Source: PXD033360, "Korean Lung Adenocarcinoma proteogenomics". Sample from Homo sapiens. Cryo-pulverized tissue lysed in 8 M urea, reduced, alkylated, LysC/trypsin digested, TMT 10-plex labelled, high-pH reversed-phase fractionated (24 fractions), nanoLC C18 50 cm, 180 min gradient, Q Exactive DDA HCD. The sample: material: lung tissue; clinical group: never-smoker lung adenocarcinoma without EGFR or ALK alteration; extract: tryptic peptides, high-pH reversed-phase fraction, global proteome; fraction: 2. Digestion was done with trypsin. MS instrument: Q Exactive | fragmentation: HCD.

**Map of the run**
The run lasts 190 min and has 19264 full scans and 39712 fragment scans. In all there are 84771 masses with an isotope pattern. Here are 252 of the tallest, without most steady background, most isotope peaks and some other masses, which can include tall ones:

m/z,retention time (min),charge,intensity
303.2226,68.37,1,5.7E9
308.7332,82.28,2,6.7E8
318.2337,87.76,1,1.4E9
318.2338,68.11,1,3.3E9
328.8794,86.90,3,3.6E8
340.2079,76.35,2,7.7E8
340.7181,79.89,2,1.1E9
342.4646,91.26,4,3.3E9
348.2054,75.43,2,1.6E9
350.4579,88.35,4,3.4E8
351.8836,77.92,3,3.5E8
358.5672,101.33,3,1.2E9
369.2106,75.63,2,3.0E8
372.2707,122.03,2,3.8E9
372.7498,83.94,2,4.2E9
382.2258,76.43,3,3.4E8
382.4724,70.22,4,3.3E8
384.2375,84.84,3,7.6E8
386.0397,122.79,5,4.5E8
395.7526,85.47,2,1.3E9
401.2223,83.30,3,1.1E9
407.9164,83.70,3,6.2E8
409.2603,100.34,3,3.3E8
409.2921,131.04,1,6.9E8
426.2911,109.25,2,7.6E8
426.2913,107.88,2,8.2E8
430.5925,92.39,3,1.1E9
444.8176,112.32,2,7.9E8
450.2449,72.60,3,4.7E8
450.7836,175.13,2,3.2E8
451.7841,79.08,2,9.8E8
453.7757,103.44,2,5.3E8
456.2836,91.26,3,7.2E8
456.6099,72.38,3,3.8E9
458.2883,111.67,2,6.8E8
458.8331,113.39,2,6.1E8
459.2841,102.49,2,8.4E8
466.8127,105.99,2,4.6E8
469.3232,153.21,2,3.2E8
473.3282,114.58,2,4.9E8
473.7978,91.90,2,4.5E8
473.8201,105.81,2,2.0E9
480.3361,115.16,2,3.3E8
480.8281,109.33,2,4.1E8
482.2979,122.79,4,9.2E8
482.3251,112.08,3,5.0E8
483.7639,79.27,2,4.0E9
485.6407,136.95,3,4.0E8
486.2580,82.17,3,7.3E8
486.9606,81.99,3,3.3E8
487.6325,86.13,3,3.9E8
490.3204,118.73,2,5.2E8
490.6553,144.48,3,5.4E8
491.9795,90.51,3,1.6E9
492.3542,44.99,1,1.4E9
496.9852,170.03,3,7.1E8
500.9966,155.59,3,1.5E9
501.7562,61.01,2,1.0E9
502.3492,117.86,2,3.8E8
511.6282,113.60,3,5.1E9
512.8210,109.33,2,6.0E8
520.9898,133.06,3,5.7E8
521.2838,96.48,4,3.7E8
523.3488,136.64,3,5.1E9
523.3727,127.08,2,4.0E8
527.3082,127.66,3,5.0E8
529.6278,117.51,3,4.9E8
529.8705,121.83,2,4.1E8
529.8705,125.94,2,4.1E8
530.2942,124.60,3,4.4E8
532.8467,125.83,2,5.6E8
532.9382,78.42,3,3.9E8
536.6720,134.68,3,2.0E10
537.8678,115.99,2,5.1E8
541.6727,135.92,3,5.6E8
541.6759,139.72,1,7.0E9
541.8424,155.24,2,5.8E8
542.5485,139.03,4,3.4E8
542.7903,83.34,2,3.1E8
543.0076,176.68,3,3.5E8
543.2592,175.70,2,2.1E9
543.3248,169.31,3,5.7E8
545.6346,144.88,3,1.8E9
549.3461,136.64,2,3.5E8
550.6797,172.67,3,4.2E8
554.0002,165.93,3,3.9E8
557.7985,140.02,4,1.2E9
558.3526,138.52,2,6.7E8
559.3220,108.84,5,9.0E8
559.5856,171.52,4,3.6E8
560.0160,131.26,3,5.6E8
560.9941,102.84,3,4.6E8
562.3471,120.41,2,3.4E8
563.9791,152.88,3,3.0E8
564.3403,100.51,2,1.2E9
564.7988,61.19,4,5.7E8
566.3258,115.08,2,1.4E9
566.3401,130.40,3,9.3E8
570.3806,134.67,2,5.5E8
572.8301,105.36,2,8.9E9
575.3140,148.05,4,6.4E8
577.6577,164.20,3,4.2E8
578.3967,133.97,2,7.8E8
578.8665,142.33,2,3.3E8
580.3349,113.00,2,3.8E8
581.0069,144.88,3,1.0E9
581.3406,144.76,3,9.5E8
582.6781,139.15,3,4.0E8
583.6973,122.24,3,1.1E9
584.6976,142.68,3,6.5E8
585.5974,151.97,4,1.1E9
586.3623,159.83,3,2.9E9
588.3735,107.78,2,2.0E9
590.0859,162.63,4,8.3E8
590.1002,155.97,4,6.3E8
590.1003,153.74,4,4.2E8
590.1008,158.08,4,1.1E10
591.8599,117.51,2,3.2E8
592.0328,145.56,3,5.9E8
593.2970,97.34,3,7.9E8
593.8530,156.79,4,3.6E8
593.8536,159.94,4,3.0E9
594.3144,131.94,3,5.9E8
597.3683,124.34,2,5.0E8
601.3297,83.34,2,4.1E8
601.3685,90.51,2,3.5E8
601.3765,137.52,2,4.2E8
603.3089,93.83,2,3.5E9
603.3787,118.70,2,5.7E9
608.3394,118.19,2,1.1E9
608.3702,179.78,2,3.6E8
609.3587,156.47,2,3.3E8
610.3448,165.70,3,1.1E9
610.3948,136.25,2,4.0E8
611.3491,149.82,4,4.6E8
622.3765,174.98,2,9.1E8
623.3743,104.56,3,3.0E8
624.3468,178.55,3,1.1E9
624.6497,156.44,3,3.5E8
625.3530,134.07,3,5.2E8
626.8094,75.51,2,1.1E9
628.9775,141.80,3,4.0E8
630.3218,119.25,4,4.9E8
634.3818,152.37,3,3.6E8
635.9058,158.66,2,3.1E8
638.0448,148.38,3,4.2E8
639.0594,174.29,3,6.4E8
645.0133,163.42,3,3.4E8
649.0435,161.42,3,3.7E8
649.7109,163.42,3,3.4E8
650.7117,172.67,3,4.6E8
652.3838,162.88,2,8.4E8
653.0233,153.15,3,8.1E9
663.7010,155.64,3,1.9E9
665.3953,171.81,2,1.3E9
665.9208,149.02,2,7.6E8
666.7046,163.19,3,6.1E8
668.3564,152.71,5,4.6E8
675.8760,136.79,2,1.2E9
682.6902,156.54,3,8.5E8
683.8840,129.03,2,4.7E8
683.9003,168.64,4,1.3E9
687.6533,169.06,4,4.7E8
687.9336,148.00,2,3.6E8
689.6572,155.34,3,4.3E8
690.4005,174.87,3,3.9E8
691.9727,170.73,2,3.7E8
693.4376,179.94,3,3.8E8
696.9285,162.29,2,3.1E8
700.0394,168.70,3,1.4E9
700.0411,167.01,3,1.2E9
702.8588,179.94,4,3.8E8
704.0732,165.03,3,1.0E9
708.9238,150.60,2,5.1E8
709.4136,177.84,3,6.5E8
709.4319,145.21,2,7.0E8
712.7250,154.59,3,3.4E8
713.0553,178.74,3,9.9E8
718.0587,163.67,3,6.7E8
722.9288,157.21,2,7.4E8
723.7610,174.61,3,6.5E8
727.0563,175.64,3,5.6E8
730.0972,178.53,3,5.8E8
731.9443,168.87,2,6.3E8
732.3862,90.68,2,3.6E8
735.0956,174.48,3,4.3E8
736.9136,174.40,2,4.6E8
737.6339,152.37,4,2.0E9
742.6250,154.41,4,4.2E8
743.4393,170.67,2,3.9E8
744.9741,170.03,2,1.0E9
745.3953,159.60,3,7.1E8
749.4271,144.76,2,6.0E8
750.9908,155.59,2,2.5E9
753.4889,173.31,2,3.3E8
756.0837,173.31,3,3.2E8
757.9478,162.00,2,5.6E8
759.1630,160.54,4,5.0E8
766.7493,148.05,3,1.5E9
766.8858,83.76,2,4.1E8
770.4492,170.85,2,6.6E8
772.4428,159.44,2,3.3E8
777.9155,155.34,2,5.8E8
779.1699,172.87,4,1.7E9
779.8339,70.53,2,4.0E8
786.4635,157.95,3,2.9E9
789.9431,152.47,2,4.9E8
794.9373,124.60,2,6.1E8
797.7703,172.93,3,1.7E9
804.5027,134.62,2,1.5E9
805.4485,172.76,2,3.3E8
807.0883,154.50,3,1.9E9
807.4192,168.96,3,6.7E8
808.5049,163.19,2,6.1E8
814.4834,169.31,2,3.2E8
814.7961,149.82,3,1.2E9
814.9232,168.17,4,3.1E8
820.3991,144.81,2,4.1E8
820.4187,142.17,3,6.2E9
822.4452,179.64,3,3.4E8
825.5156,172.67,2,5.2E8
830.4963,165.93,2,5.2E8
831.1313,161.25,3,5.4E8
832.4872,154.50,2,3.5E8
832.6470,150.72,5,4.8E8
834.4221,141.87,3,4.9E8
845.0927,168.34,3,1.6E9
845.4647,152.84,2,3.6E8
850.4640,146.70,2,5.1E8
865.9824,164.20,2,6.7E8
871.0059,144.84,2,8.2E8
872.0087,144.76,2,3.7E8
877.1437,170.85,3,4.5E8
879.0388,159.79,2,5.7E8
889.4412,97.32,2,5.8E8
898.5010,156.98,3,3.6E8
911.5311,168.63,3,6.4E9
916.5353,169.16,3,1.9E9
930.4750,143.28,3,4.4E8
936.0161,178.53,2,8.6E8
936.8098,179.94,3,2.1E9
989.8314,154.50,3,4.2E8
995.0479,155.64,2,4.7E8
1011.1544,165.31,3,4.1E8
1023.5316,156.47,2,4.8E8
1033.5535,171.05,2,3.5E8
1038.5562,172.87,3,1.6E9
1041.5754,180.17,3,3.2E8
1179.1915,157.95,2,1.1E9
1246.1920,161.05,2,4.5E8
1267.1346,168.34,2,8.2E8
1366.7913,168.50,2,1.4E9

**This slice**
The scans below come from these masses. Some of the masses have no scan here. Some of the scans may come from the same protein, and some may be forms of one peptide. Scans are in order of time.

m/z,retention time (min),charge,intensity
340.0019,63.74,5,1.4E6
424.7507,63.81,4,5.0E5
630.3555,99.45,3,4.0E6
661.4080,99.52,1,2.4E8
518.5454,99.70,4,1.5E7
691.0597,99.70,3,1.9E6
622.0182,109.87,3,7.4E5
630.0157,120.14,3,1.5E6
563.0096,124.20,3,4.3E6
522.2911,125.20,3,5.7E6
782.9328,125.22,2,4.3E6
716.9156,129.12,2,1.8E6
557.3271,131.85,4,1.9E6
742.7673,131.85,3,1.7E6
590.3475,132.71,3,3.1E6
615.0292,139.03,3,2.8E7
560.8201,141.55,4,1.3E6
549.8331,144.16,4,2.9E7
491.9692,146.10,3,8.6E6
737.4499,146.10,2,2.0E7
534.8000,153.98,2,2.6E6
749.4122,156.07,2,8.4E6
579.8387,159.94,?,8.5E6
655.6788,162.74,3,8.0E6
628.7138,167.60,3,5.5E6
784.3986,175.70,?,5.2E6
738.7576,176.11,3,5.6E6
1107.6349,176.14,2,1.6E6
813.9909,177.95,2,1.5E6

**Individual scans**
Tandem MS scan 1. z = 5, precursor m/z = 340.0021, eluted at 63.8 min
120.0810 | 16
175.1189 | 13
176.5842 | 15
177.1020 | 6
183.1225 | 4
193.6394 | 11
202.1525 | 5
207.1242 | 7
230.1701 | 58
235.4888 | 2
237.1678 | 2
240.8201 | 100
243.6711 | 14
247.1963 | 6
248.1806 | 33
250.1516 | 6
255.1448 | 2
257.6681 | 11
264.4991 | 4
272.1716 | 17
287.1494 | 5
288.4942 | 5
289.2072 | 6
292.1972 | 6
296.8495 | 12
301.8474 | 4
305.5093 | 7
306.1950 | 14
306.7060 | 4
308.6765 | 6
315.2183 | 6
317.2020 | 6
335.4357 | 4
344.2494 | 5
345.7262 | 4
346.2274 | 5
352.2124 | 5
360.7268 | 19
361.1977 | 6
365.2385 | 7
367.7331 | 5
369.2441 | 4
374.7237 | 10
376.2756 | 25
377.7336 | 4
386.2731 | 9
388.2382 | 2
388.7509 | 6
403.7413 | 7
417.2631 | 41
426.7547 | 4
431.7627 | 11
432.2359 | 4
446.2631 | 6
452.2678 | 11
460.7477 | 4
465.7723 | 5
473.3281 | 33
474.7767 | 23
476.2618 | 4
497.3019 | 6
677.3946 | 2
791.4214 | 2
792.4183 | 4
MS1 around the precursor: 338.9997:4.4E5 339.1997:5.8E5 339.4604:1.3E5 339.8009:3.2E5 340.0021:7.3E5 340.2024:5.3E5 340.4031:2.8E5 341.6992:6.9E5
Best hit: [TMT6plex]-RQPHN[Deamidated]GFRPK[TMT6plex]
Confidence in the match: confident, 99%
Other candidates: -
Marked peaks:
376.2756: y1
473.3281: y2
237.1678: y2 2+
315.2183: y3 2+
388.7509: y4 2+
417.2631: y5 2+
474.7767: y6 2+
386.2731: b1
193.6394: b1 2+
257.6681: b2 2+
306.1950: b3 2+
374.7237: b4 2+
250.1516: b4 3+
432.2359: b5 2+
288.4942: b5 3+
460.7477: b6 2+
306.7060: y3-NH3 2+
497.3019: b2-NH3
361.1977: internal-GFR
120.0810: immonium F
230.1701: whole tag

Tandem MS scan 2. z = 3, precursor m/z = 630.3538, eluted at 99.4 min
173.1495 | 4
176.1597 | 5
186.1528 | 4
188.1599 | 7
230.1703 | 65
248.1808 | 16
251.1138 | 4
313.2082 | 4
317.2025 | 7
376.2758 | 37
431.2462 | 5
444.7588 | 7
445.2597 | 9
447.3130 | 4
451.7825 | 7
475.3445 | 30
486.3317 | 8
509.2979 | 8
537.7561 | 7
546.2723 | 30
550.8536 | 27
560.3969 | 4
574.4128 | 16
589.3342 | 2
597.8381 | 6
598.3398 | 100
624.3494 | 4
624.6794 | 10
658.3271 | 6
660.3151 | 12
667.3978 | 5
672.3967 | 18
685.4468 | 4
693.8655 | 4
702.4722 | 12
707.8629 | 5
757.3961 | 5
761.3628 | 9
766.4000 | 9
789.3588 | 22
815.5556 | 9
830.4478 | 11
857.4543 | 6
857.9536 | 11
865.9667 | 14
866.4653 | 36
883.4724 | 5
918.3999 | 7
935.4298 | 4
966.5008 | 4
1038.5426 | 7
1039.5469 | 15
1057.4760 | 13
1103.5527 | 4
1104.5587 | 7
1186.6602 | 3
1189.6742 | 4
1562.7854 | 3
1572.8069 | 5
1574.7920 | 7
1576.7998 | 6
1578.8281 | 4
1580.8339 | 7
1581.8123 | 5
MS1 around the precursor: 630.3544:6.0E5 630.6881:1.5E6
Best hit: [TMT6plex]-SNDNEERLQVVK[TMT6plex]
Confidence in the match: confident, 99%
Other candidates: -
Marked peaks:
376.2758: y1
475.3445: y2
574.4128: y3
702.4722: y4
815.5556: y5
486.3317: y6 2+
550.8536: y7 2+
672.3967: y9 2+
317.2025: b1
431.2462: b2
546.2723: b3
660.3151: b4
789.3588: b5
918.3999: b6
537.7561: b7 2+
658.3271: b9 2+
707.8629: b10 2+
757.3961: b11 2+
685.4468: y4-NH3
1057.4760: b7-NH3
761.3628: a5
624.3494: parent-H2O 3+
624.6794: parent-NH3 3+
230.1703: whole tag

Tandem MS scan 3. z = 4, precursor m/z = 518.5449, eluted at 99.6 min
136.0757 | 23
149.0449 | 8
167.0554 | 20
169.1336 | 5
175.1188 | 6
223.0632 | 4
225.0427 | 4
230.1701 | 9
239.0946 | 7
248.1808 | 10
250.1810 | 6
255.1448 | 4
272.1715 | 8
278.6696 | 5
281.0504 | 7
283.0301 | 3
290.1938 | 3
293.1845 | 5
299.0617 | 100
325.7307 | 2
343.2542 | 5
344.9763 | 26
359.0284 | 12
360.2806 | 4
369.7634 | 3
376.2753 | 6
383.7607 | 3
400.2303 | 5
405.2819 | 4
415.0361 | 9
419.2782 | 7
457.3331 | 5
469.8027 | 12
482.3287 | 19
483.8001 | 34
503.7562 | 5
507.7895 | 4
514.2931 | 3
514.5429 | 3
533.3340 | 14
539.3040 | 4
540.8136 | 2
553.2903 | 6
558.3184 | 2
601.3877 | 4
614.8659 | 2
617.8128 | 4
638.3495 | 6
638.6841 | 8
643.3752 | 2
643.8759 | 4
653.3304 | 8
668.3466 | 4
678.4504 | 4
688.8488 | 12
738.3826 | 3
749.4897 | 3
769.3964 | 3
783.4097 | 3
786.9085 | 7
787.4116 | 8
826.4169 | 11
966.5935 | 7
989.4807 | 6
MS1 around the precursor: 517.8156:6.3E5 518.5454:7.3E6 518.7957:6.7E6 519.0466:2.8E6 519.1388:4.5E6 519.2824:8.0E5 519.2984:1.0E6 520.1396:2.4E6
Best hit: [TMT6plex]-LRPVAAEVYGTERQPR
Confidence in the match: confident, 99%
Other candidates: -
Marked peaks:
175.1188: y1
272.1715: y2
400.2303: y3
278.6696: y4 2+
503.7562: y8 2+
553.2903: y9 2+
617.8128: y10 2+
653.3304: y11 2+
688.8488: y12 2+
738.3826: y13 2+
786.9085: y14 2+
343.2542: b1
250.1810: b2 2+
383.7607: b5 2+
419.2782: b6 2+
966.5935: b7
483.8001: b7 2+
533.3340: b8 2+
614.8659: b9 2+
643.3752: b10 2+
255.1448: y2-NH3
539.3040: y4-NH3
668.3466: y5-NH3
769.3964: y6-NH3
826.4169: y7-NH3
989.4807: y8-NH3
482.3287: b2-NH3
290.1938: b3-NH3 2+
678.4504: b4-NH3
749.4897: b5-NH3
514.2931: parent-NH3 4+
136.0757: immonium Y
230.1701: whole tag
514.5429: parent-NH3 4+ 13C
643.8759: b10 2+ 13C
787.4116: y14 2+ 13C

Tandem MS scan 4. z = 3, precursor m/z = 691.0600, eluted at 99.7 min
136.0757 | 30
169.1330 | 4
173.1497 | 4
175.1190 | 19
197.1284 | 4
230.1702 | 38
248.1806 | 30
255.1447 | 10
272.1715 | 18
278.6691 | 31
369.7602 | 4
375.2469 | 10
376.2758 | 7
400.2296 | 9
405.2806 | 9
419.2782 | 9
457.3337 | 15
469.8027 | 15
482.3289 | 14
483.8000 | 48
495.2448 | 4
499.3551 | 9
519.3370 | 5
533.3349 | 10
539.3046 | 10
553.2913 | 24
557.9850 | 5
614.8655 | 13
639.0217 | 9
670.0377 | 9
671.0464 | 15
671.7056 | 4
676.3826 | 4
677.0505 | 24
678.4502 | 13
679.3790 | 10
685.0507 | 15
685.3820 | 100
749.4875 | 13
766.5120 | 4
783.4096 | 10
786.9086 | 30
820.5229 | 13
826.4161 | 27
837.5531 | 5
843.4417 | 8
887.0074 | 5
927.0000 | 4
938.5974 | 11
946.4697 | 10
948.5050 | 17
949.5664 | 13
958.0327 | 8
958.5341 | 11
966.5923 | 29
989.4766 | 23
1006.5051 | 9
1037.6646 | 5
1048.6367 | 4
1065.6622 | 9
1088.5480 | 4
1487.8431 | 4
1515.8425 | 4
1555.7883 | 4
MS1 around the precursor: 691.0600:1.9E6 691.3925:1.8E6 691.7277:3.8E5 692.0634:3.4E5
The same neutral mass as scan 3, in a different charge state and at about the same time. Shared peaks include that scan's b8 2+, b9 2+, y1, y2, y3, y4 2+, y9 2+ and y14 2+.
Best hit: [TMT6plex]-LRPVAAEVYGTERQPR
Confidence in the match: confident, 99%
Other candidates: -
Marked peaks:
175.1190: y1
272.1715: y2
400.2296: y3
278.6691: y4 2+
843.4417: y7
1006.5051: y8
553.2913: y9 2+
786.9086: y14 2+
499.3551: b2
766.5120: b5
837.5531: b6
419.2782: b6 2+
966.5923: b7
483.8000: b7 2+
1065.6622: b8
533.3349: b8 2+
614.8655: b9 2+
1515.8425: b12
255.1447: y2-NH3
539.3046: y4-NH3
826.4161: y7-NH3
989.4766: y8-NH3
495.2448: y8-NH3 2+
1088.5480: y9-NH3
1555.7883: y14-NH3
482.3289: b2-NH3
678.4502: b4-NH3
749.4875: b5-NH3
375.2469: b5-NH3 2+
820.5229: b6-NH3
949.5664: b7-NH3
1048.6367: b8-NH3
938.5974: a7
1037.6646: a8
1487.8431: a12
685.0507: parent-H2O 3+
169.1330: internal-PV-CO
197.1284: internal-PV
136.0757: immonium Y
230.1702: whole tag

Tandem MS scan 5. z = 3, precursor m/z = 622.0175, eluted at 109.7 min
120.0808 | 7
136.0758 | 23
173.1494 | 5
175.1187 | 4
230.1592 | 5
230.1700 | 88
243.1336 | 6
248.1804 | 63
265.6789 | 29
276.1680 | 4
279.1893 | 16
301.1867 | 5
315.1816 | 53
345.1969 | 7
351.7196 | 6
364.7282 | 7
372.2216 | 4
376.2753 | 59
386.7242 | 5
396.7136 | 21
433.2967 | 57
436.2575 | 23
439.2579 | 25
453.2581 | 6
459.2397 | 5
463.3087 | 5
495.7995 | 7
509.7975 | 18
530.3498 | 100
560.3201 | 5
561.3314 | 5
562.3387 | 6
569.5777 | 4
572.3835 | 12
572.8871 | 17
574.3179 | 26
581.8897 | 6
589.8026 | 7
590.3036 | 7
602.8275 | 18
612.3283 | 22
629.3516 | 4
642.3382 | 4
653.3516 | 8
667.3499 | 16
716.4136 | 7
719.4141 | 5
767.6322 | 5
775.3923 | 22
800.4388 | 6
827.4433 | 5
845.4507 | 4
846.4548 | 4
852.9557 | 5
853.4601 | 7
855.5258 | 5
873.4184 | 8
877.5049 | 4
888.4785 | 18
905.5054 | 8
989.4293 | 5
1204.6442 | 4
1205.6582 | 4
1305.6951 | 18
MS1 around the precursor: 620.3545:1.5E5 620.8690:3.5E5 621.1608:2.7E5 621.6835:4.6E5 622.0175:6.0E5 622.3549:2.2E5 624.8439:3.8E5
Best hit: [TMT6plex]-QRDYILEGEPGK[TMT6plex] picked at isotope +1
Confidence in the match: confident, 99%
Other candidates: -
Marked peaks:
376.2753: y1
433.2967: y2
530.3498: y3
265.6789: y3 2+
716.4136: y5
845.4507: y6
629.3516: b3
315.1816: b3 2+
396.7136: b4 2+
905.5054: b5
453.2581: b5 2+
509.7975: b6 2+
574.3179: b7 2+
1204.6442: b8
602.8275: b8 2+
667.3499: b9 2+
827.4433: y6-H2O
612.3283: b3-NH3
775.3923: b4-NH3
888.4785: b5-NH3
877.5049: a5
243.1336: internal-LE
136.0758: immonium Y
230.1700: whole tag
846.4548: y6 13C

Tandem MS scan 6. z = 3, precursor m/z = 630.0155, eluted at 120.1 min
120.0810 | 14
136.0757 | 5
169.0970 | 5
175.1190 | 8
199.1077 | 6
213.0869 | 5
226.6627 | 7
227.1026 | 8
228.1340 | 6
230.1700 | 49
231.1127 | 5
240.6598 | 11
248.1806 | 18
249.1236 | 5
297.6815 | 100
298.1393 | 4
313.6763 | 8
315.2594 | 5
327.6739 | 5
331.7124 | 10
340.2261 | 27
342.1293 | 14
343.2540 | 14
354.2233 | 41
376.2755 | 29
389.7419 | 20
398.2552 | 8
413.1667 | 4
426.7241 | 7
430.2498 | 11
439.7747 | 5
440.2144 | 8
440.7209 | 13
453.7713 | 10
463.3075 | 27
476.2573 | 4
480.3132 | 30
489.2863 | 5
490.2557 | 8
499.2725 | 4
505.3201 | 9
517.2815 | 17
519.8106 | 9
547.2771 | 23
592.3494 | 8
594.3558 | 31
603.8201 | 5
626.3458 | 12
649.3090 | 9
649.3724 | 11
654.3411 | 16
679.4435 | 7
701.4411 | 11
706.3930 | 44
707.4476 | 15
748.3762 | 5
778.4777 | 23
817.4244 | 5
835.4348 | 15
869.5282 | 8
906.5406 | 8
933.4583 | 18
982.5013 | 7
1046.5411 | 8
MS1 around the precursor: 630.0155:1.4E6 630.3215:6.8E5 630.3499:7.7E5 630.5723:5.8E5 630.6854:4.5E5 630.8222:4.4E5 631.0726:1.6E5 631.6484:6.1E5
Best hit: [TMT6plex]-LHNLAQFEGGESK[TMT6plex]
Confidence in the match: confident, 99%
Other candidates: -
Marked peaks:
376.2755: y1
463.3075: y2
592.3494: y3
649.3724: y4
706.3930: y5
835.4348: y6
982.5013: y7
343.2540: b1
480.3132: b2
240.6598: b2 2+
594.3558: b3
297.6815: b3 2+
354.2233: b4 2+
778.4777: b5
389.7419: b5 2+
906.5406: b6
453.7713: b6 2+
817.4244: y6-H2O
547.2771: y8-NH3 2+
748.3762: b12-NH3 2+
315.2594: a1
228.1340: internal-NL
120.0810: immonium F
230.1700: whole tag

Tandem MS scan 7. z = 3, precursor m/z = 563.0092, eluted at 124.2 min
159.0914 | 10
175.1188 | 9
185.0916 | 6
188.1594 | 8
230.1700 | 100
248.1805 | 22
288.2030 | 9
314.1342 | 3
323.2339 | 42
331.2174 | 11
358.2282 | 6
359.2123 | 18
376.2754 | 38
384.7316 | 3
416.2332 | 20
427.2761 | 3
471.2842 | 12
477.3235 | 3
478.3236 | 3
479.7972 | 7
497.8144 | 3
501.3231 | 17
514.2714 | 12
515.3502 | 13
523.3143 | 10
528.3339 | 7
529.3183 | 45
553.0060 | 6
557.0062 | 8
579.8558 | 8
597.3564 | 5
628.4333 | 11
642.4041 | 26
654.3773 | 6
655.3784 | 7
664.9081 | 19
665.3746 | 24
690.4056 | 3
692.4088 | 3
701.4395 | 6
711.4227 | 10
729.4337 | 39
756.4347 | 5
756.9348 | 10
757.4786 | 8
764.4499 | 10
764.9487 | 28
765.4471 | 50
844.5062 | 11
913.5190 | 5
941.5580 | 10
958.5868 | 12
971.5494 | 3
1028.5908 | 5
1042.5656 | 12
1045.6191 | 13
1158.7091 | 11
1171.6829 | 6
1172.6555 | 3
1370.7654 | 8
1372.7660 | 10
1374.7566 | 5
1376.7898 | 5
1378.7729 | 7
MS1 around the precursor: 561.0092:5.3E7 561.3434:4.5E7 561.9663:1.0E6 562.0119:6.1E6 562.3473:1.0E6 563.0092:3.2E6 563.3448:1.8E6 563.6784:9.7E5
Best hit: [TMT6plex]-EGILSPSELRK[TMT6plex]
Confidence in the match: confident, 99%
Other candidates: -
Marked peaks:
376.2754: y1
323.2339: y3 2+
958.5868: y6
479.7972: y6 2+
1045.6191: y7
523.3143: y7 2+
1158.7091: y8
579.8558: y8 2+
664.9081: y10 2+
359.2123: b1
416.2332: b2
529.3183: b3
642.4041: b4
729.4337: b5
913.5190: b7
1042.5656: b8
515.3502: y2-NH3
628.4333: y3-NH3
757.4786: y4-NH3
844.5062: y5-NH3
941.5580: y6-NH3
471.2842: y6-NH3 2+
1028.5908: y7-NH3
711.4227: b5-H2O
331.2174: a1
501.3231: a3
701.4395: a5
557.0062: parent-H2O 3+
185.0916: internal-SP
314.1342: internal-PSE
230.1700: whole tag

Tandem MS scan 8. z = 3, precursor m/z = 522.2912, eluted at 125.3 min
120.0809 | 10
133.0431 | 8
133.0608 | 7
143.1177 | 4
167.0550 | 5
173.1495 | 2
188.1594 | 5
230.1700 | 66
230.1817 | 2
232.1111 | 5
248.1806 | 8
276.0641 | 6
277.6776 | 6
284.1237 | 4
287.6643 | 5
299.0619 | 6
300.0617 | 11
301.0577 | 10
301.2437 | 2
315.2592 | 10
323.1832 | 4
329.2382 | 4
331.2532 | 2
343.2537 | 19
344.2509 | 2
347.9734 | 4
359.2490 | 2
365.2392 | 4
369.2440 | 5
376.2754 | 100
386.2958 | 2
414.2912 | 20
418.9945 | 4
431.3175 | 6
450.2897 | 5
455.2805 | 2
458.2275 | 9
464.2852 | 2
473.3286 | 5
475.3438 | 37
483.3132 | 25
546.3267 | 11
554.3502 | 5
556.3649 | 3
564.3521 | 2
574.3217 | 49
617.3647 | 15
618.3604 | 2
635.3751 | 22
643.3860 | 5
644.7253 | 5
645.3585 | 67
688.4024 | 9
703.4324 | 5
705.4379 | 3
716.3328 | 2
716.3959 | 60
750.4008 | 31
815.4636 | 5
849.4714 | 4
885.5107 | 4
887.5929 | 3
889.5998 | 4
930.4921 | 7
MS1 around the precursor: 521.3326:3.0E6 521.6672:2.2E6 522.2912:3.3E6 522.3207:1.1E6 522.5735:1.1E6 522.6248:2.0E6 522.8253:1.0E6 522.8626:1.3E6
Best hit: [TMT6plex]-IAC[Carbamidomethyl]AAVDC[Carbamidomethyl]VK[TMT6plex]
Confidence in the match: confident, 99%
Other candidates: -
Marked peaks:
376.2754: y1
475.3438: y2
635.3751: y3
750.4008: y4
849.4714: y5
343.2537: b1
414.2912: b2
574.3217: b3
645.3585: b4
716.3959: b5
815.4636: b6
930.4921: b7
359.2490: y1-NH3
617.3647: y3-H2O
315.2592: a1
386.2958: a2
546.3267: a3
688.4024: a5
276.0641: internal-DC[Carbamidomethyl]
133.0431: immonium C(cam)
230.1700: whole tag

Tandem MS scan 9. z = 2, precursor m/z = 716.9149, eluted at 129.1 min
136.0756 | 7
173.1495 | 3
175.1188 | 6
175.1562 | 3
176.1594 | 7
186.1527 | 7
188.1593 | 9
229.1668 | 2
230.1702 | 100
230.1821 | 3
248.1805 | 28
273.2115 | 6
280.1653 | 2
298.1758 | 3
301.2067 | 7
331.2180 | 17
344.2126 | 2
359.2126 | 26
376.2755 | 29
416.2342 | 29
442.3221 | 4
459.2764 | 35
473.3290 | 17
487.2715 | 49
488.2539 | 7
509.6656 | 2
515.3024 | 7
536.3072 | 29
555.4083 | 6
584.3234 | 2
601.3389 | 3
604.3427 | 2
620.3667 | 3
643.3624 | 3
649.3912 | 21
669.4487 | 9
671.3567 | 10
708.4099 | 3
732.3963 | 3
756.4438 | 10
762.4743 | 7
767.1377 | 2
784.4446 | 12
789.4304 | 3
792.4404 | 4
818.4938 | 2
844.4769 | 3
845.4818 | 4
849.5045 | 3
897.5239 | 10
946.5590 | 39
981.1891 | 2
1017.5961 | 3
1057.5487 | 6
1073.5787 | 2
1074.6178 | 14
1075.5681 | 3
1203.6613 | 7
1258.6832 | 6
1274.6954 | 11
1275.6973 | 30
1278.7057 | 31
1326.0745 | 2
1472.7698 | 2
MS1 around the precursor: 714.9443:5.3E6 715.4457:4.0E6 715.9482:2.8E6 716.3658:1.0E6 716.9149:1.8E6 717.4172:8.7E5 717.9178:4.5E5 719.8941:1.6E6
Best hit: [TMT6plex]-EGAPSLLC[Carbamidomethyl]K[TMT6plex]
Confidence in the match: confident, 99%
Other candidates: -
Marked peaks:
376.2755: y1
536.3072: y2
649.3912: y3
762.4743: y4
849.5045: y5
946.5590: y6
1017.5961: y7
1074.6178: y8
359.2126: b1
416.2342: b2
487.2715: b3
584.3234: b4
671.3567: b5
784.4446: b6
897.5239: b7
1057.5487: b8
331.2180: a1
459.2764: a3
643.3624: a5
756.4438: a6
280.1653: internal-PSL-H2O
298.1758: internal-PSL
230.1702: whole tag

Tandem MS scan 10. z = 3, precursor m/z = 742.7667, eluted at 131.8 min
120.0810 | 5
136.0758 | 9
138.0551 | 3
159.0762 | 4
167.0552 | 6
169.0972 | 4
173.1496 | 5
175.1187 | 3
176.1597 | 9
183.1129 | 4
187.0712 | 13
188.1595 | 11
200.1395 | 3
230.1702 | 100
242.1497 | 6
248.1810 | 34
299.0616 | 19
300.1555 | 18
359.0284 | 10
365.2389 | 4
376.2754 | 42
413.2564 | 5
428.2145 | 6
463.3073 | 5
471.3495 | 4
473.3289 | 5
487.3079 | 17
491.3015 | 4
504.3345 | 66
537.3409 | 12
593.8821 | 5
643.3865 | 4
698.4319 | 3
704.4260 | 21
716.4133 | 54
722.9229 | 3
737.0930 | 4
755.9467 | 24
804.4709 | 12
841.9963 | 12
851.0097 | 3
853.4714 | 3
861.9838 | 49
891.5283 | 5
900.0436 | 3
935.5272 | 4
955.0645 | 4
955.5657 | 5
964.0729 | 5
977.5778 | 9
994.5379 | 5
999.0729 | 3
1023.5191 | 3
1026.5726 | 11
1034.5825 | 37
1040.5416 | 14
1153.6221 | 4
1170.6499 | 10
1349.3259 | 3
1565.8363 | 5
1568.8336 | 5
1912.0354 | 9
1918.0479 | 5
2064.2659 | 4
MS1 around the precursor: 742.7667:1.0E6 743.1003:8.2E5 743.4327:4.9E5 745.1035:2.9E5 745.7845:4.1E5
Best hit: DAIQVVREELK[TMT6plex]PDQK[TMT6plex]
Confidence in the match: confident, 99%
Other candidates: -
Marked peaks:
376.2754: y1
504.3345: y2
716.4133: y4
537.3409: y5 2+
593.8821: y6 2+
722.9229: y8 2+
900.0436: y11 2+
964.0729: y12 2+
704.4260: y14 3+
187.0712: b2
300.1555: b3
428.2145: b4
1040.5416: b9
1153.6221: b10
755.9467: b11 2+
804.4709: b12 2+
861.9838: b13 2+
487.3079: y2-NH3
841.9963: y10-NH3 2+
891.5283: y11-NH3 2+
955.0645: y12-H2O 2+
955.5657: y12-NH3 2+
1023.5191: b9-NH3
853.4714: b13-NH3 2+
159.0762: a2
737.0930: parent-NH3 3+
242.1497: internal-IQ
471.3495: internal-LK[TMT6plex]
230.1702: whole tag

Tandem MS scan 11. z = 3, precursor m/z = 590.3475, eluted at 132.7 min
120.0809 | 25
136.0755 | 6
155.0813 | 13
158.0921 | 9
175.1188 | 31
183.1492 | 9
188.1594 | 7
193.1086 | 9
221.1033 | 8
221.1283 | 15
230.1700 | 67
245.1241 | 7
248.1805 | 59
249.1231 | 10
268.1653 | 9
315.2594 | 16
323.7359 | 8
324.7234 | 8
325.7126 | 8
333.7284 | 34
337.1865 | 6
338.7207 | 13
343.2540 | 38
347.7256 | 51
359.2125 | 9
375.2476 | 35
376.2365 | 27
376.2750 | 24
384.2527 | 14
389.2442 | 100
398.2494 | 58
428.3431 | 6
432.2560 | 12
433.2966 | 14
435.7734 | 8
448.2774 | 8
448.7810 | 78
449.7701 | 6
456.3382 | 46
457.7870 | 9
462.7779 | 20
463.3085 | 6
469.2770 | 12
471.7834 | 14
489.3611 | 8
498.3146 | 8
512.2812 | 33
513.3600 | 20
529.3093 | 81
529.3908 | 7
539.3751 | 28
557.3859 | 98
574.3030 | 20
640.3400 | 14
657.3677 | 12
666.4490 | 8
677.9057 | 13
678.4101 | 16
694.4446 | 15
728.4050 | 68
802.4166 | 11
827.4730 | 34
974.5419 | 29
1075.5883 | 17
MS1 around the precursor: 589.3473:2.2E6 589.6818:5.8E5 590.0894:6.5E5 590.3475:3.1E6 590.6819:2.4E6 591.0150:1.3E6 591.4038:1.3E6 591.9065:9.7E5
Best hit: [TMT6plex]-LLTHTFVAQPGLSR
Confidence in the match: confident, 99%
Other candidates: -
Marked peaks:
175.1188: y1
432.2560: y4
529.3093: y5
657.3677: y6
728.4050: y7
827.4730: y8
974.5419: y9
1075.5883: y10
343.2540: b1
456.3382: b2
557.3859: b3
694.4446: b4
347.7256: b4 2+
398.2494: b5 2+
471.7834: b6 2+
158.0921: y1-NH3
245.1241: y2-NH3
512.2812: y5-NH3
640.3400: y6-NH3
539.3751: b3-H2O
338.7207: b4-H2O 2+
389.2442: b5-H2O 2+
462.7779: b6-H2O 2+
315.2594: a1
428.3431: a2
529.3908: a3
666.4490: a4
155.0813: internal-PG
221.1283: internal-TF-CO
249.1231: internal-TF
268.1653: internal-PGL
120.0809: immonium F
230.1700: whole tag

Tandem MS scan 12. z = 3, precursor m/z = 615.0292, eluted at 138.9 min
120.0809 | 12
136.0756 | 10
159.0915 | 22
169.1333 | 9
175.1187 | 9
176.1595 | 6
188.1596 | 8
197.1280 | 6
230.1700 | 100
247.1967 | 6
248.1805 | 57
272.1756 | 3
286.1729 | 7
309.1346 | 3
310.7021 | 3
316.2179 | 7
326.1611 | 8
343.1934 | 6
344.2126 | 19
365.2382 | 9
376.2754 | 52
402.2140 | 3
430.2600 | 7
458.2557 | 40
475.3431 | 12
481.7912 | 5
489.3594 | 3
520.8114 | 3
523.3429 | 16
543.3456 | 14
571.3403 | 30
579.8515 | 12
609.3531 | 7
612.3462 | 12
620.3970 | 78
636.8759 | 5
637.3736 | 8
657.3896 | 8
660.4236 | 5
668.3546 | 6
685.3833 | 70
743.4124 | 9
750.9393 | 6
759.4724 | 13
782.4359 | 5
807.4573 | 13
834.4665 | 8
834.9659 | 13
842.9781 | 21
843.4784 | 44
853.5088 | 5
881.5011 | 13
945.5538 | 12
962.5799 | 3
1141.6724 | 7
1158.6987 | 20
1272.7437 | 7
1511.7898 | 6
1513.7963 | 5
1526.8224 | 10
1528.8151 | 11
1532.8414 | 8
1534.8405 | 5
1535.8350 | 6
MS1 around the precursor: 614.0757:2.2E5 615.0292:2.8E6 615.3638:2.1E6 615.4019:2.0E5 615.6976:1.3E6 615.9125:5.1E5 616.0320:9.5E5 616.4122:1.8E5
Best hit: [TMT6plex]-NNLNPVWRPFK[TMT6plex]
Confidence in the match: confident, 99%
Other candidates: -
Marked peaks:
376.2754: y1
523.3429: y2
620.3970: y3
310.7021: y3 2+
962.5799: y5
481.7912: y5 2+
1158.6987: y7
579.8515: y7 2+
1272.7437: y8
636.8759: y8 2+
344.2126: b1
458.2557: b2
571.3403: b3
685.3833: b4
782.4359: b5
881.5011: b6
612.3462: b8 2+
759.4724: y4-NH3
945.5538: y5-NH3
1141.6724: y7-NH3
668.3546: b4-NH3
316.2179: a1
430.2600: a2
543.3456: a3
657.3896: a4
853.5088: a6
609.3531: parent-NH3 3+
169.1333: internal-PV-CO
197.1280: internal-PV
120.0809: immonium F
159.0915: immonium W
230.1700: whole tag
637.3736: y8 2+ 13C

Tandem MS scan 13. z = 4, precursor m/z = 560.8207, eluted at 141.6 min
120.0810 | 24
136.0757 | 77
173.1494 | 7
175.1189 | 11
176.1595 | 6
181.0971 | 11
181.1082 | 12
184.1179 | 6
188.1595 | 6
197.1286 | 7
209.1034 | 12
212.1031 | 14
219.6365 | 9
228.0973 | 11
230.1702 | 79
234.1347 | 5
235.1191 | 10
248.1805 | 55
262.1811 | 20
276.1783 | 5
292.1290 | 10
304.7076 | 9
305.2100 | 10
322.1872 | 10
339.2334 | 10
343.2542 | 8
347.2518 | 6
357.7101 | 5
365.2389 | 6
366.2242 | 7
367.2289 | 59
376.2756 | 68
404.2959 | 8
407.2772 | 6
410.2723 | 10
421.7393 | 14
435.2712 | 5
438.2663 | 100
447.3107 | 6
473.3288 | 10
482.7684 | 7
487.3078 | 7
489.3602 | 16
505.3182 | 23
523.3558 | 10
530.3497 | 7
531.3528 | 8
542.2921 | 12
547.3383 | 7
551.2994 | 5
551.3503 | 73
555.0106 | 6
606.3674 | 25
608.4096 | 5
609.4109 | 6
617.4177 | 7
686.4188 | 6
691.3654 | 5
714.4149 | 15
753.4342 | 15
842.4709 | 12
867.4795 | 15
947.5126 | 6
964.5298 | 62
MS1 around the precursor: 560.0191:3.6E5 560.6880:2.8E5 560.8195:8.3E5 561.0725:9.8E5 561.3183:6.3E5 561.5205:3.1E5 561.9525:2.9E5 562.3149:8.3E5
Best hit: [TMT6plex]-HALYQLLAHPNFTEK[TMT6plex]
Confidence in the match: confident, 99%
Other candidates: -
Marked peaks:
376.2756: y1
505.3182: y2
606.3674: y3
753.4342: y4
867.4795: y5
964.5298: y6
482.7684: y6 2+
551.2994: y7 2+
367.2289: b1
184.1179: b1 2+
438.2663: b2
219.6365: b2 2+
551.3503: b3
276.1783: b3 2+
714.4149: b4
357.7101: b4 2+
842.4709: b5
421.7393: b5 2+
487.3078: y2-H2O
542.2921: y7-H2O 2+
339.2334: a1
410.2723: a2
523.3558: a3
686.4188: a4
181.1082: internal-AH-CO
209.1034: internal-AH
212.1031: internal-PN
235.1191: internal-HP
292.1290: internal-YQ
322.1872: internal-LAH
435.2712: internal-LLAH
120.0810: immonium F
136.0757: immonium Y
230.1702: whole tag

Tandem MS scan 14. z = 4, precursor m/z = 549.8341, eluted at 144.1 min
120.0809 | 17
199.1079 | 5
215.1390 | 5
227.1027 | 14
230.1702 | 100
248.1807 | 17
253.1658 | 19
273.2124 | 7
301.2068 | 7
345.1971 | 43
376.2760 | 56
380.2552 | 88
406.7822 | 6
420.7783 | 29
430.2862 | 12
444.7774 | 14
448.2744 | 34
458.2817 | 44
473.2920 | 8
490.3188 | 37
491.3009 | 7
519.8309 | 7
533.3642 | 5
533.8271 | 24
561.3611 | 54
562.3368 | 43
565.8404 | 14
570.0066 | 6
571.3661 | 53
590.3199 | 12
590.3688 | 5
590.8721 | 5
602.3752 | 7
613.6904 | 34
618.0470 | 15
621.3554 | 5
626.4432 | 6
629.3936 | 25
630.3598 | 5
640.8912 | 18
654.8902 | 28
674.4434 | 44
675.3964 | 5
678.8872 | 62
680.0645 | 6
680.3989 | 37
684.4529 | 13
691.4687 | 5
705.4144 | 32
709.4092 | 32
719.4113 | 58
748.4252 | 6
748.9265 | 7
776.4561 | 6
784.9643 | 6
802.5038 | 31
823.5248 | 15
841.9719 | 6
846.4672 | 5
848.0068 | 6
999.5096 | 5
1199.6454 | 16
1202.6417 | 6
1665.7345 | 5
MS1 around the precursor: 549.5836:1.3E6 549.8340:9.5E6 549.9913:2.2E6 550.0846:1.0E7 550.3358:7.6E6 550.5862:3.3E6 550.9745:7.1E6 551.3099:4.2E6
Best hit: [TMT6plex]-DILLRPELEELRNK[TMT6plex]
Confidence in the match: confident, 99%
Other candidates: -
Marked peaks:
376.2760: y1
490.3188: y2
380.2552: y4 2+
444.7774: y5 2+
565.8404: y7 2+
630.3598: y8 2+
678.8872: y9 2+
618.0470: y13 3+
345.1971: b1
458.2817: b2
571.3661: b3
684.4529: b4
420.7783: b5 2+
533.8271: b7 2+
590.3688: b8 2+
654.8902: b9 2+
719.4113: b10 2+
473.2920: y2-NH3
629.3936: y3-NH3
621.3554: y8-H2O 2+
748.4252: y10-NH3 2+
823.5248: b5-NH3
430.2862: a2
199.1079: internal-PE-CO
227.1027: internal-PE
230.1702: whole tag
590.8721: b8 2+ 13C
748.9265: y10-NH3 2+ 13C

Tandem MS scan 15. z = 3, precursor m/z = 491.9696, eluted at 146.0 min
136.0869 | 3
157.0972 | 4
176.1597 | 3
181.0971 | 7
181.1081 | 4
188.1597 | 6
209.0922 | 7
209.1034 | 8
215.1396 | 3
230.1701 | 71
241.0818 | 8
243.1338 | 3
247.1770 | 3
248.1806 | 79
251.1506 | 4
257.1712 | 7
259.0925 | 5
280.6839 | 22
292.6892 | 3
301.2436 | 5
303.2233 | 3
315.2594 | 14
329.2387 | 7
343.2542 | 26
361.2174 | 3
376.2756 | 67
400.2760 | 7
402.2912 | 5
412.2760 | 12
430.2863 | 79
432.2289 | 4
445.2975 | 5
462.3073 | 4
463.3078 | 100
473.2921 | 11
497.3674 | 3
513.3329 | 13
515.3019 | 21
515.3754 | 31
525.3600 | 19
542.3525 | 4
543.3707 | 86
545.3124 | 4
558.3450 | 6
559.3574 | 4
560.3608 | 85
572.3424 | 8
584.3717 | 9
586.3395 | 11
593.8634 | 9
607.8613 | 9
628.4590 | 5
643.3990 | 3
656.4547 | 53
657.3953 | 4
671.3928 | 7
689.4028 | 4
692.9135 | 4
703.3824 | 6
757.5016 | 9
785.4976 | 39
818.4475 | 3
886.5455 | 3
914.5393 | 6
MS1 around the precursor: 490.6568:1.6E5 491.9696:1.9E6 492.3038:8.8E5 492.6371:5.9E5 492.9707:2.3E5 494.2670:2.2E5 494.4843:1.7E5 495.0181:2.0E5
Best hit: [TMT6plex]-ISILEEPSK[TMT6plex]
Confidence in the match: confident, 99%
Other candidates: -
Marked peaks:
376.2756: y1
463.3078: y2
560.3608: y3
280.6839: y3 2+
689.4028: y4
818.4475: y5
343.2542: b1
430.2863: b2
543.3707: b3
656.4547: b4
785.4976: b5
914.5393: b6
445.2975: y2-H2O
542.3525: y3-H2O
671.3928: y4-H2O
412.2760: b2-H2O
525.3600: b3-H2O
315.2594: a1
402.2912: a2
515.3754: a3
628.4590: a4
757.5016: a5
886.5455: a6
215.1396: internal-LE-CO
241.0818: internal-EE-H2O
243.1338: internal-LE
259.0925: internal-EE
230.1701: whole tag

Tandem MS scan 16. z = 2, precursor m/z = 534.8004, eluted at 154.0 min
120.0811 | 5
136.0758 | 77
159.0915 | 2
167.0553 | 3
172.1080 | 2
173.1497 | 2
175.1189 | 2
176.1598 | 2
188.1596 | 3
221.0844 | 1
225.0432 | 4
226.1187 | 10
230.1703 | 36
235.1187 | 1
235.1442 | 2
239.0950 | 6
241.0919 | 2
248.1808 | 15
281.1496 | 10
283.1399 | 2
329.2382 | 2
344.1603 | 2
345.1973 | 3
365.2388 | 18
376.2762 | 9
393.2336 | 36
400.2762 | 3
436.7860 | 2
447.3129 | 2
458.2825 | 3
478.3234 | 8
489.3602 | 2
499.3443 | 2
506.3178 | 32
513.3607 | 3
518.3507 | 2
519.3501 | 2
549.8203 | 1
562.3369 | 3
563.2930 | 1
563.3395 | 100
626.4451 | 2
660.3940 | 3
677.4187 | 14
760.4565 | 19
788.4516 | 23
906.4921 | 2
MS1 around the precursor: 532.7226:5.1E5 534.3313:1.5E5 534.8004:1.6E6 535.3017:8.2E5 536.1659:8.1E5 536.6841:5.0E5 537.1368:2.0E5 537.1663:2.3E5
Best hit: [TMT6plex]-YLGPQYV
Confidence in the match: probable, 90%
Other candidates: -
Marked peaks:
281.1496: y2
393.2336: b1
506.3178: b2
563.3395: b3
660.3940: b4
788.4516: b5
365.2388: a1
478.3234: a2
760.4565: a5
226.1187: internal-PQ
283.1399: internal-GPQ
136.0758: immonium Y
230.1703: whole tag

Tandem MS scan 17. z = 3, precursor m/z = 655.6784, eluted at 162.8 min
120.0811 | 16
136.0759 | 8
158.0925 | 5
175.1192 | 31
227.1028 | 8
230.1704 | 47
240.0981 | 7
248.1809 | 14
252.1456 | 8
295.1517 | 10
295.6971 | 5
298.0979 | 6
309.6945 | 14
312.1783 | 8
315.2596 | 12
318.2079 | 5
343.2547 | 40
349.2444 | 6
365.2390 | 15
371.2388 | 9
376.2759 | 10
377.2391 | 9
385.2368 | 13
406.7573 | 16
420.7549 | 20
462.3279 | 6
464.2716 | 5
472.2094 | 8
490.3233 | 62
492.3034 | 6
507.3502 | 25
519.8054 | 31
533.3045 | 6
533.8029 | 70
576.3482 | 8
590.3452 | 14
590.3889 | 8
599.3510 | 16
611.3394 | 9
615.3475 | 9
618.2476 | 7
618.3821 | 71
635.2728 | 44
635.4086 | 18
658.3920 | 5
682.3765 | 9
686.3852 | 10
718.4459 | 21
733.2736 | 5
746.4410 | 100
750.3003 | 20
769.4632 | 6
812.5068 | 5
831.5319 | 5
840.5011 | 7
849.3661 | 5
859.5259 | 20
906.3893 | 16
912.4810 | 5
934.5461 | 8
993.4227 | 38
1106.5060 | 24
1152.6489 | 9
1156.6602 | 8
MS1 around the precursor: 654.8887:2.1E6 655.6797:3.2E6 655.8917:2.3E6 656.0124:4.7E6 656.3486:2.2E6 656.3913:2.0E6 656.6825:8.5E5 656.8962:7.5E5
Best hit: [TMT6plex]-LFQQILSGVDYC[Carbamidomethyl]HR
Confidence in the match: confident, 99%
Other candidates: -
Marked peaks:
175.1192: y1
312.1783: y2
472.2094: y3
635.2728: y4
750.3003: y5
849.3661: y6
906.3893: y7
993.4227: y8
1106.5060: y9
343.2547: b1
490.3233: b2
618.3821: b3
746.4410: b4
859.5259: b5
158.0925: y1-NH3
295.1517: y2-NH3
618.2476: y4-NH3
733.2736: y5-NH3
315.2596: a1
462.3279: a2
590.3889: a3
718.4459: a4
831.5319: a5
298.0979: internal-C[Carbamidomethyl]H
120.0811: immonium F
136.0759: immonium Y
230.1704: whole tag

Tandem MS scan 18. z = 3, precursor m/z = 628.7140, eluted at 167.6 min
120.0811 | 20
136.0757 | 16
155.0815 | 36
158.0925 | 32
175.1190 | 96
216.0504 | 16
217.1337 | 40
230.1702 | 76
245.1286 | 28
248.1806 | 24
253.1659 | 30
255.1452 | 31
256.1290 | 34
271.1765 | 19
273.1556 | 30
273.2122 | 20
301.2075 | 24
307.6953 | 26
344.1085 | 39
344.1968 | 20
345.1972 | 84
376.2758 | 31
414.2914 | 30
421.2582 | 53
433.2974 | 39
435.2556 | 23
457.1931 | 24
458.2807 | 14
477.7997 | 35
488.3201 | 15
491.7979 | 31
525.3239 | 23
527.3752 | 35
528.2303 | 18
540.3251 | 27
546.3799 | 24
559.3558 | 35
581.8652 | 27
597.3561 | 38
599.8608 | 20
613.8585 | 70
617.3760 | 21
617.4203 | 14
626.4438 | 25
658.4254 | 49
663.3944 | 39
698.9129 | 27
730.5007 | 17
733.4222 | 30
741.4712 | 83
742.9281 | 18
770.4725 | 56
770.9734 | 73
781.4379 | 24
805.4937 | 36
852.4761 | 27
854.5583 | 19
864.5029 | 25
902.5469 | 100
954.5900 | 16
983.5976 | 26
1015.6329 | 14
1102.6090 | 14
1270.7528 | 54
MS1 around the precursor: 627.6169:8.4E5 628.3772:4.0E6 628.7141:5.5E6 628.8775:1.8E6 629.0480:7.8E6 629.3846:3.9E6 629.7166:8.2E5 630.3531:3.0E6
Best hit: [TMT6plex]-DLRPSALPFVASLIR
Confidence in the match: confident, 99%
Other candidates: -
Marked peaks:
175.1190: y1
488.3201: y4
559.3558: y5
658.4254: y6
805.4937: y7
902.5469: y8
1015.6329: y9
1270.7528: y12
770.4725: y14 2+
345.1972: b1
458.2807: b2
307.6953: b3 2+
435.2556: b6 2+
491.7979: b7 2+
540.3251: b8 2+
613.8585: b9 2+
663.3944: b10 2+
698.9129: b11 2+
158.0925: y1-NH3
271.1765: y2-NH3
597.3561: b3-NH3
781.4379: b5-NH3
852.4761: b6-NH3
733.4222: b12-H2O 2+
217.1337: internal-PF-CO
245.1286: internal-PF
256.1290: internal-PSA
344.1968: internal-PFV
120.0811: immonium F
230.1702: whole tag
770.9734: y14 2+ 13C

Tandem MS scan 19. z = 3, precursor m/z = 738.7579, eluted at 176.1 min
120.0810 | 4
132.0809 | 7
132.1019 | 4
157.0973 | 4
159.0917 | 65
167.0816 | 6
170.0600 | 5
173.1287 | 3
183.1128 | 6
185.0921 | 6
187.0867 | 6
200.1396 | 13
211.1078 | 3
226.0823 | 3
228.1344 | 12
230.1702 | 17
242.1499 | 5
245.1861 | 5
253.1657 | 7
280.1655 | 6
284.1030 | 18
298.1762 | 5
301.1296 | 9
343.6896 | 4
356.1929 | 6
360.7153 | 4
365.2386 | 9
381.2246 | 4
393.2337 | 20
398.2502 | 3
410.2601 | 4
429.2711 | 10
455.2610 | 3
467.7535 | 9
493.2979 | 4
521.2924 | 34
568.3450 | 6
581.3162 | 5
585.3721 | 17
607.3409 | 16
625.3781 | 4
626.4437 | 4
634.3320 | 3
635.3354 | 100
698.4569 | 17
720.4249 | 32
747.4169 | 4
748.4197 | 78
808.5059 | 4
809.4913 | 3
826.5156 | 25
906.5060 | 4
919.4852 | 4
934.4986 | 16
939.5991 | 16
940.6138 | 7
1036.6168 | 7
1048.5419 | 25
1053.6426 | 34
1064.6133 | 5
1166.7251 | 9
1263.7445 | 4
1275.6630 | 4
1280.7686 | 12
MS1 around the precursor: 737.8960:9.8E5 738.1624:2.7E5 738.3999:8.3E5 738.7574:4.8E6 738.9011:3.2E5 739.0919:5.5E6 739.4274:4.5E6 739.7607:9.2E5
Best hit: [TMT6plex]-YQNIWNINLQLRPSLI
Confidence in the match: confident, 99%
Other candidates: -
Marked peaks:
132.1019: y1
245.1861: y2
429.2711: y4
585.3721: y5
698.4569: y6
826.5156: y7
939.5991: y8
1053.6426: y9
1166.7251: y10
1280.7686: y11
393.2337: b1
521.2924: b2
635.3354: b3
748.4197: b4
934.4986: b5
1048.5419: b6
1275.6630: b8
568.3450: y5-NH3
808.5059: y7-H2O
809.4913: y7-NH3
1036.6168: y9-NH3
1263.7445: y11-NH3
365.2386: a1
493.2979: a2
607.3409: a3
720.4249: a4
906.5060: a5
157.0973: internal-PS-CO
167.0816: internal-PS-H2O
185.0921: internal-PS
200.1396: internal-NI-CO
228.1344: internal-NI
242.1499: internal-LQ
280.1655: internal-PSL-H2O
298.1762: internal-PSL
301.1296: internal-WN
356.1929: internal-QNI
398.2502: internal-QLR
455.2610: internal-NINL
159.0917: immonium W
230.1702: whole tag

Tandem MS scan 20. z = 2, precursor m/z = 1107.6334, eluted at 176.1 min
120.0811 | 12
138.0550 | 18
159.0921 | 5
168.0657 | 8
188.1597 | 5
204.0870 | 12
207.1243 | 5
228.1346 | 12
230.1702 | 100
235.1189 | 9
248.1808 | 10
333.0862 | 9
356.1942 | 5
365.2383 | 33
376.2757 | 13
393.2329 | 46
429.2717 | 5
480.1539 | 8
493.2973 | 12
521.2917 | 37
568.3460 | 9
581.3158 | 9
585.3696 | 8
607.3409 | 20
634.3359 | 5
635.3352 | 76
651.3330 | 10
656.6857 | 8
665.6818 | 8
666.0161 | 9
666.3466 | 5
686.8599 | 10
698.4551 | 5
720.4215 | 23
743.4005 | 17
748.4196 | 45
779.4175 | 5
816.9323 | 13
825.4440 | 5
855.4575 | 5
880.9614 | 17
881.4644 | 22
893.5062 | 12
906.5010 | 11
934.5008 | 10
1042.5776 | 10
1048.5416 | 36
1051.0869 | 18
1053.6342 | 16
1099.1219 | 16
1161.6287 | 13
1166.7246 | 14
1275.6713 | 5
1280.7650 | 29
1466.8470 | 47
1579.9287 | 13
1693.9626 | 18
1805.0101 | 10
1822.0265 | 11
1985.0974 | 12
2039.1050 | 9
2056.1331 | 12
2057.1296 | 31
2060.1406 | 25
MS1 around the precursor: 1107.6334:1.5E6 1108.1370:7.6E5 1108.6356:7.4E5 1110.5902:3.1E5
Same neutral mass as scan 19, at another charge and at about the same time. The peaks in common include that scan's b6, b8, y4, y5, y6, y9, y10 and y11.
Best hit: [TMT6plex]-YQNIWNINLQLRPSLI
Confidence in the match: confident, 99%
Other candidates: -
Marked peaks:
429.2717: y4
585.3696: y5
698.4551: y6
1053.6342: y9
1166.7246: y10
1280.7650: y11
1466.8470: y12
1579.9287: y13
1693.9626: y14
1822.0265: y15
393.2329: b1
521.2917: b2
635.3352: b3
748.4196: b4
934.5008: b5
1048.5416: b6
1161.6287: b7
1275.6713: b8
893.5062: b12 2+
568.3460: y5-NH3
1805.0101: y15-NH3
365.2383: a1
493.2973: a2
607.3409: a3
720.4215: a4
906.5010: a5
1099.1219: parent-NH3 2+
228.1346: internal-NI
356.1942: internal-QNI
159.0921: immonium W
230.1702: whole tag

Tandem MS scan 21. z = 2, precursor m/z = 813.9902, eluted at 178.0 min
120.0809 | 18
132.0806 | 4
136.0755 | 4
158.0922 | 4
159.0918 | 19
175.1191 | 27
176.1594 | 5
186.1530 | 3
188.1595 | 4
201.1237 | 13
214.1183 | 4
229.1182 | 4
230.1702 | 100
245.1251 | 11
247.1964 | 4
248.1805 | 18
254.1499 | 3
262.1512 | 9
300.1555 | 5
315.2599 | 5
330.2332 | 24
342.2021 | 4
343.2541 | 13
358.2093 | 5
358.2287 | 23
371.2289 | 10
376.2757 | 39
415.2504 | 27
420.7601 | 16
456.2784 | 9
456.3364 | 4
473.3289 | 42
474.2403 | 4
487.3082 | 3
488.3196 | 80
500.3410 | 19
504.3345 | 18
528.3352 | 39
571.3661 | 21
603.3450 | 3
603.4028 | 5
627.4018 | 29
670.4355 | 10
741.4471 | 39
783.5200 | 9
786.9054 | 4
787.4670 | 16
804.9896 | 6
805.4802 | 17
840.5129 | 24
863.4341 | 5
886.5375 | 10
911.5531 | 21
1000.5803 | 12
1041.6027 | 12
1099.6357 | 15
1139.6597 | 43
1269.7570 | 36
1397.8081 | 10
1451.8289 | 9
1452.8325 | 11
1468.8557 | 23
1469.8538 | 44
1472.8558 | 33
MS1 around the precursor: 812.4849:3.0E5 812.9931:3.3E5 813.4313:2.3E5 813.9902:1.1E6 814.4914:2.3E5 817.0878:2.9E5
Best hit: [TMT6plex]-QGLVNVALDILSR
Confidence in the match: confident, 99%
Other candidates: -
Marked peaks:
175.1191: y1
262.1512: y2
488.3196: y4
603.3450: y5
787.4670: y7
886.5375: y8
1000.5803: y9
1269.7570: y12
358.2287: b1
415.2504: b2
528.3352: b3
627.4018: b4
741.4471: b5
840.5129: b6
911.5531: b7
1139.6597: b9
158.0922: y1-NH3
245.1251: y2-NH3
358.2093: y3-NH3
330.2332: a1
500.3410: a3
804.9896: parent-H2O 2+
805.4802: parent-NH3 2+
201.1237: internal-LS
214.1183: internal-VN
229.1182: internal-LD
300.1555: internal-ALD
342.2021: internal-LDI
230.1702: whole tag

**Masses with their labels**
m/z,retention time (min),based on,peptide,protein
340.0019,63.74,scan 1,[TMT6plex]-RQPHN[Deamidated]GFRPK[TMT6plex],SPATS2L
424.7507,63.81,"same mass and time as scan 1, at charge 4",[TMT6plex]-RQPHN[Deamidated]GFRPK[TMT6plex],SPATS2L
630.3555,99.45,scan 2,[TMT6plex]-SNDNEERLQVVK[TMT6plex],PDS5B
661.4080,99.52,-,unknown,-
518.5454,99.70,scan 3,[TMT6plex]-LRPVAAEVYGTERQPR,LTF
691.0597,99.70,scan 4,[TMT6plex]-LRPVAAEVYGTERQPR,LTF
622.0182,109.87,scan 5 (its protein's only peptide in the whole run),[TMT6plex]-QRDYILEGEPGK[TMT6plex] picked at isotope +1,SRP68 (rests on one peptide)
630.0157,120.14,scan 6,[TMT6plex]-LHNLAQFEGGESK[TMT6plex],TRRAP
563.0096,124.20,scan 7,[TMT6plex]-EGILSPSELRK[TMT6plex],ARHGEF12
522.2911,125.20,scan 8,[TMT6plex]-IAC[Carbamidomethyl]AAVDC[Carbamidomethyl]VK[TMT6plex],PDIA5
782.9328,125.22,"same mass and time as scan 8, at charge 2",[TMT6plex]-IAC[Carbamidomethyl]AAVDC[Carbamidomethyl]VK[TMT6plex],PDIA5
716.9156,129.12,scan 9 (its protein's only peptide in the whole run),[TMT6plex]-EGAPSLLC[Carbamidomethyl]K[TMT6plex],NCDN (rests on one peptide)
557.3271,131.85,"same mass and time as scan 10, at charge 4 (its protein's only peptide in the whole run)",DAIQVVREELK[TMT6plex]PDQK[TMT6plex],SRP68 (rests on one peptide)
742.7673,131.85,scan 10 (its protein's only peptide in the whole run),DAIQVVREELK[TMT6plex]PDQK[TMT6plex],SRP68 (rests on one peptide)
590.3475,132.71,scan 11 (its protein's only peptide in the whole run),[TMT6plex]-LLTHTFVAQPGLSR,MAP4K5 (rests on one peptide)
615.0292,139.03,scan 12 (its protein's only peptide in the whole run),[TMT6plex]-NNLNPVWRPFK[TMT6plex],CPNE3 (rests on one peptide)
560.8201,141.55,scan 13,[TMT6plex]-HALYQLLAHPNFTEK[TMT6plex],TRRAP
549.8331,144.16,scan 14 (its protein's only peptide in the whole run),[TMT6plex]-DILLRPELEELRNK[TMT6plex],CYB5R3 (rests on one peptide)
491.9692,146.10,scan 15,[TMT6plex]-ISILEEPSK[TMT6plex],SPATS2L
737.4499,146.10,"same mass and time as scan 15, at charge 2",[TMT6plex]-ISILEEPSK[TMT6plex],SPATS2L
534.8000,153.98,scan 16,[TMT6plex]-YLGPQYV,LTF
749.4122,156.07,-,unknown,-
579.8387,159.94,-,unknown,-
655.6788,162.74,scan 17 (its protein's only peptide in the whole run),[TMT6plex]-LFQQILSGVDYC[Carbamidomethyl]HR,PRKAA1 (rests on one peptide)
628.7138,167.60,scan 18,[TMT6plex]-DLRPSALPFVASLIR,TRRAP
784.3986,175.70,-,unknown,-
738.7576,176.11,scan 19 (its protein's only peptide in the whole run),[TMT6plex]-YQNIWNINLQLRPSLI,GSTK1 (rests on one peptide)
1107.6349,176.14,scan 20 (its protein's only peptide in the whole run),[TMT6plex]-YQNIWNINLQLRPSLI,GSTK1 (rests on one peptide)
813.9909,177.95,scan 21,[TMT6plex]-QGLVNVALDILSR,TRRAP

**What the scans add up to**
- Scans 1 and 15: 2 peptides of SPATS2-like protein (SPATS2L, Q9NUQ6). These scans cover residues 134-142 and 473-482 of its 558 residues.
- Scans 3, 4 and 16: 2 peptides of Lactotransferrin (LTF, P02788). These scans cover residues 93-108 and 681-687 of its 710 residues.
- Scans 5 and 10: 2 peptides of Signal recognition particle subunit SRP68 (SRP68, Q9UHB9). These scans cover residues 346-372 of its 627 residues.
- Scans 6, 13, 18 and 21: 4 peptides of Transformation/transcription domain-associated protein (TRRAP, Q9Y4A5). These scans cover residues 982-996, 1033-1047, 3051-3063 and 3822-3834 of its 3859 residues.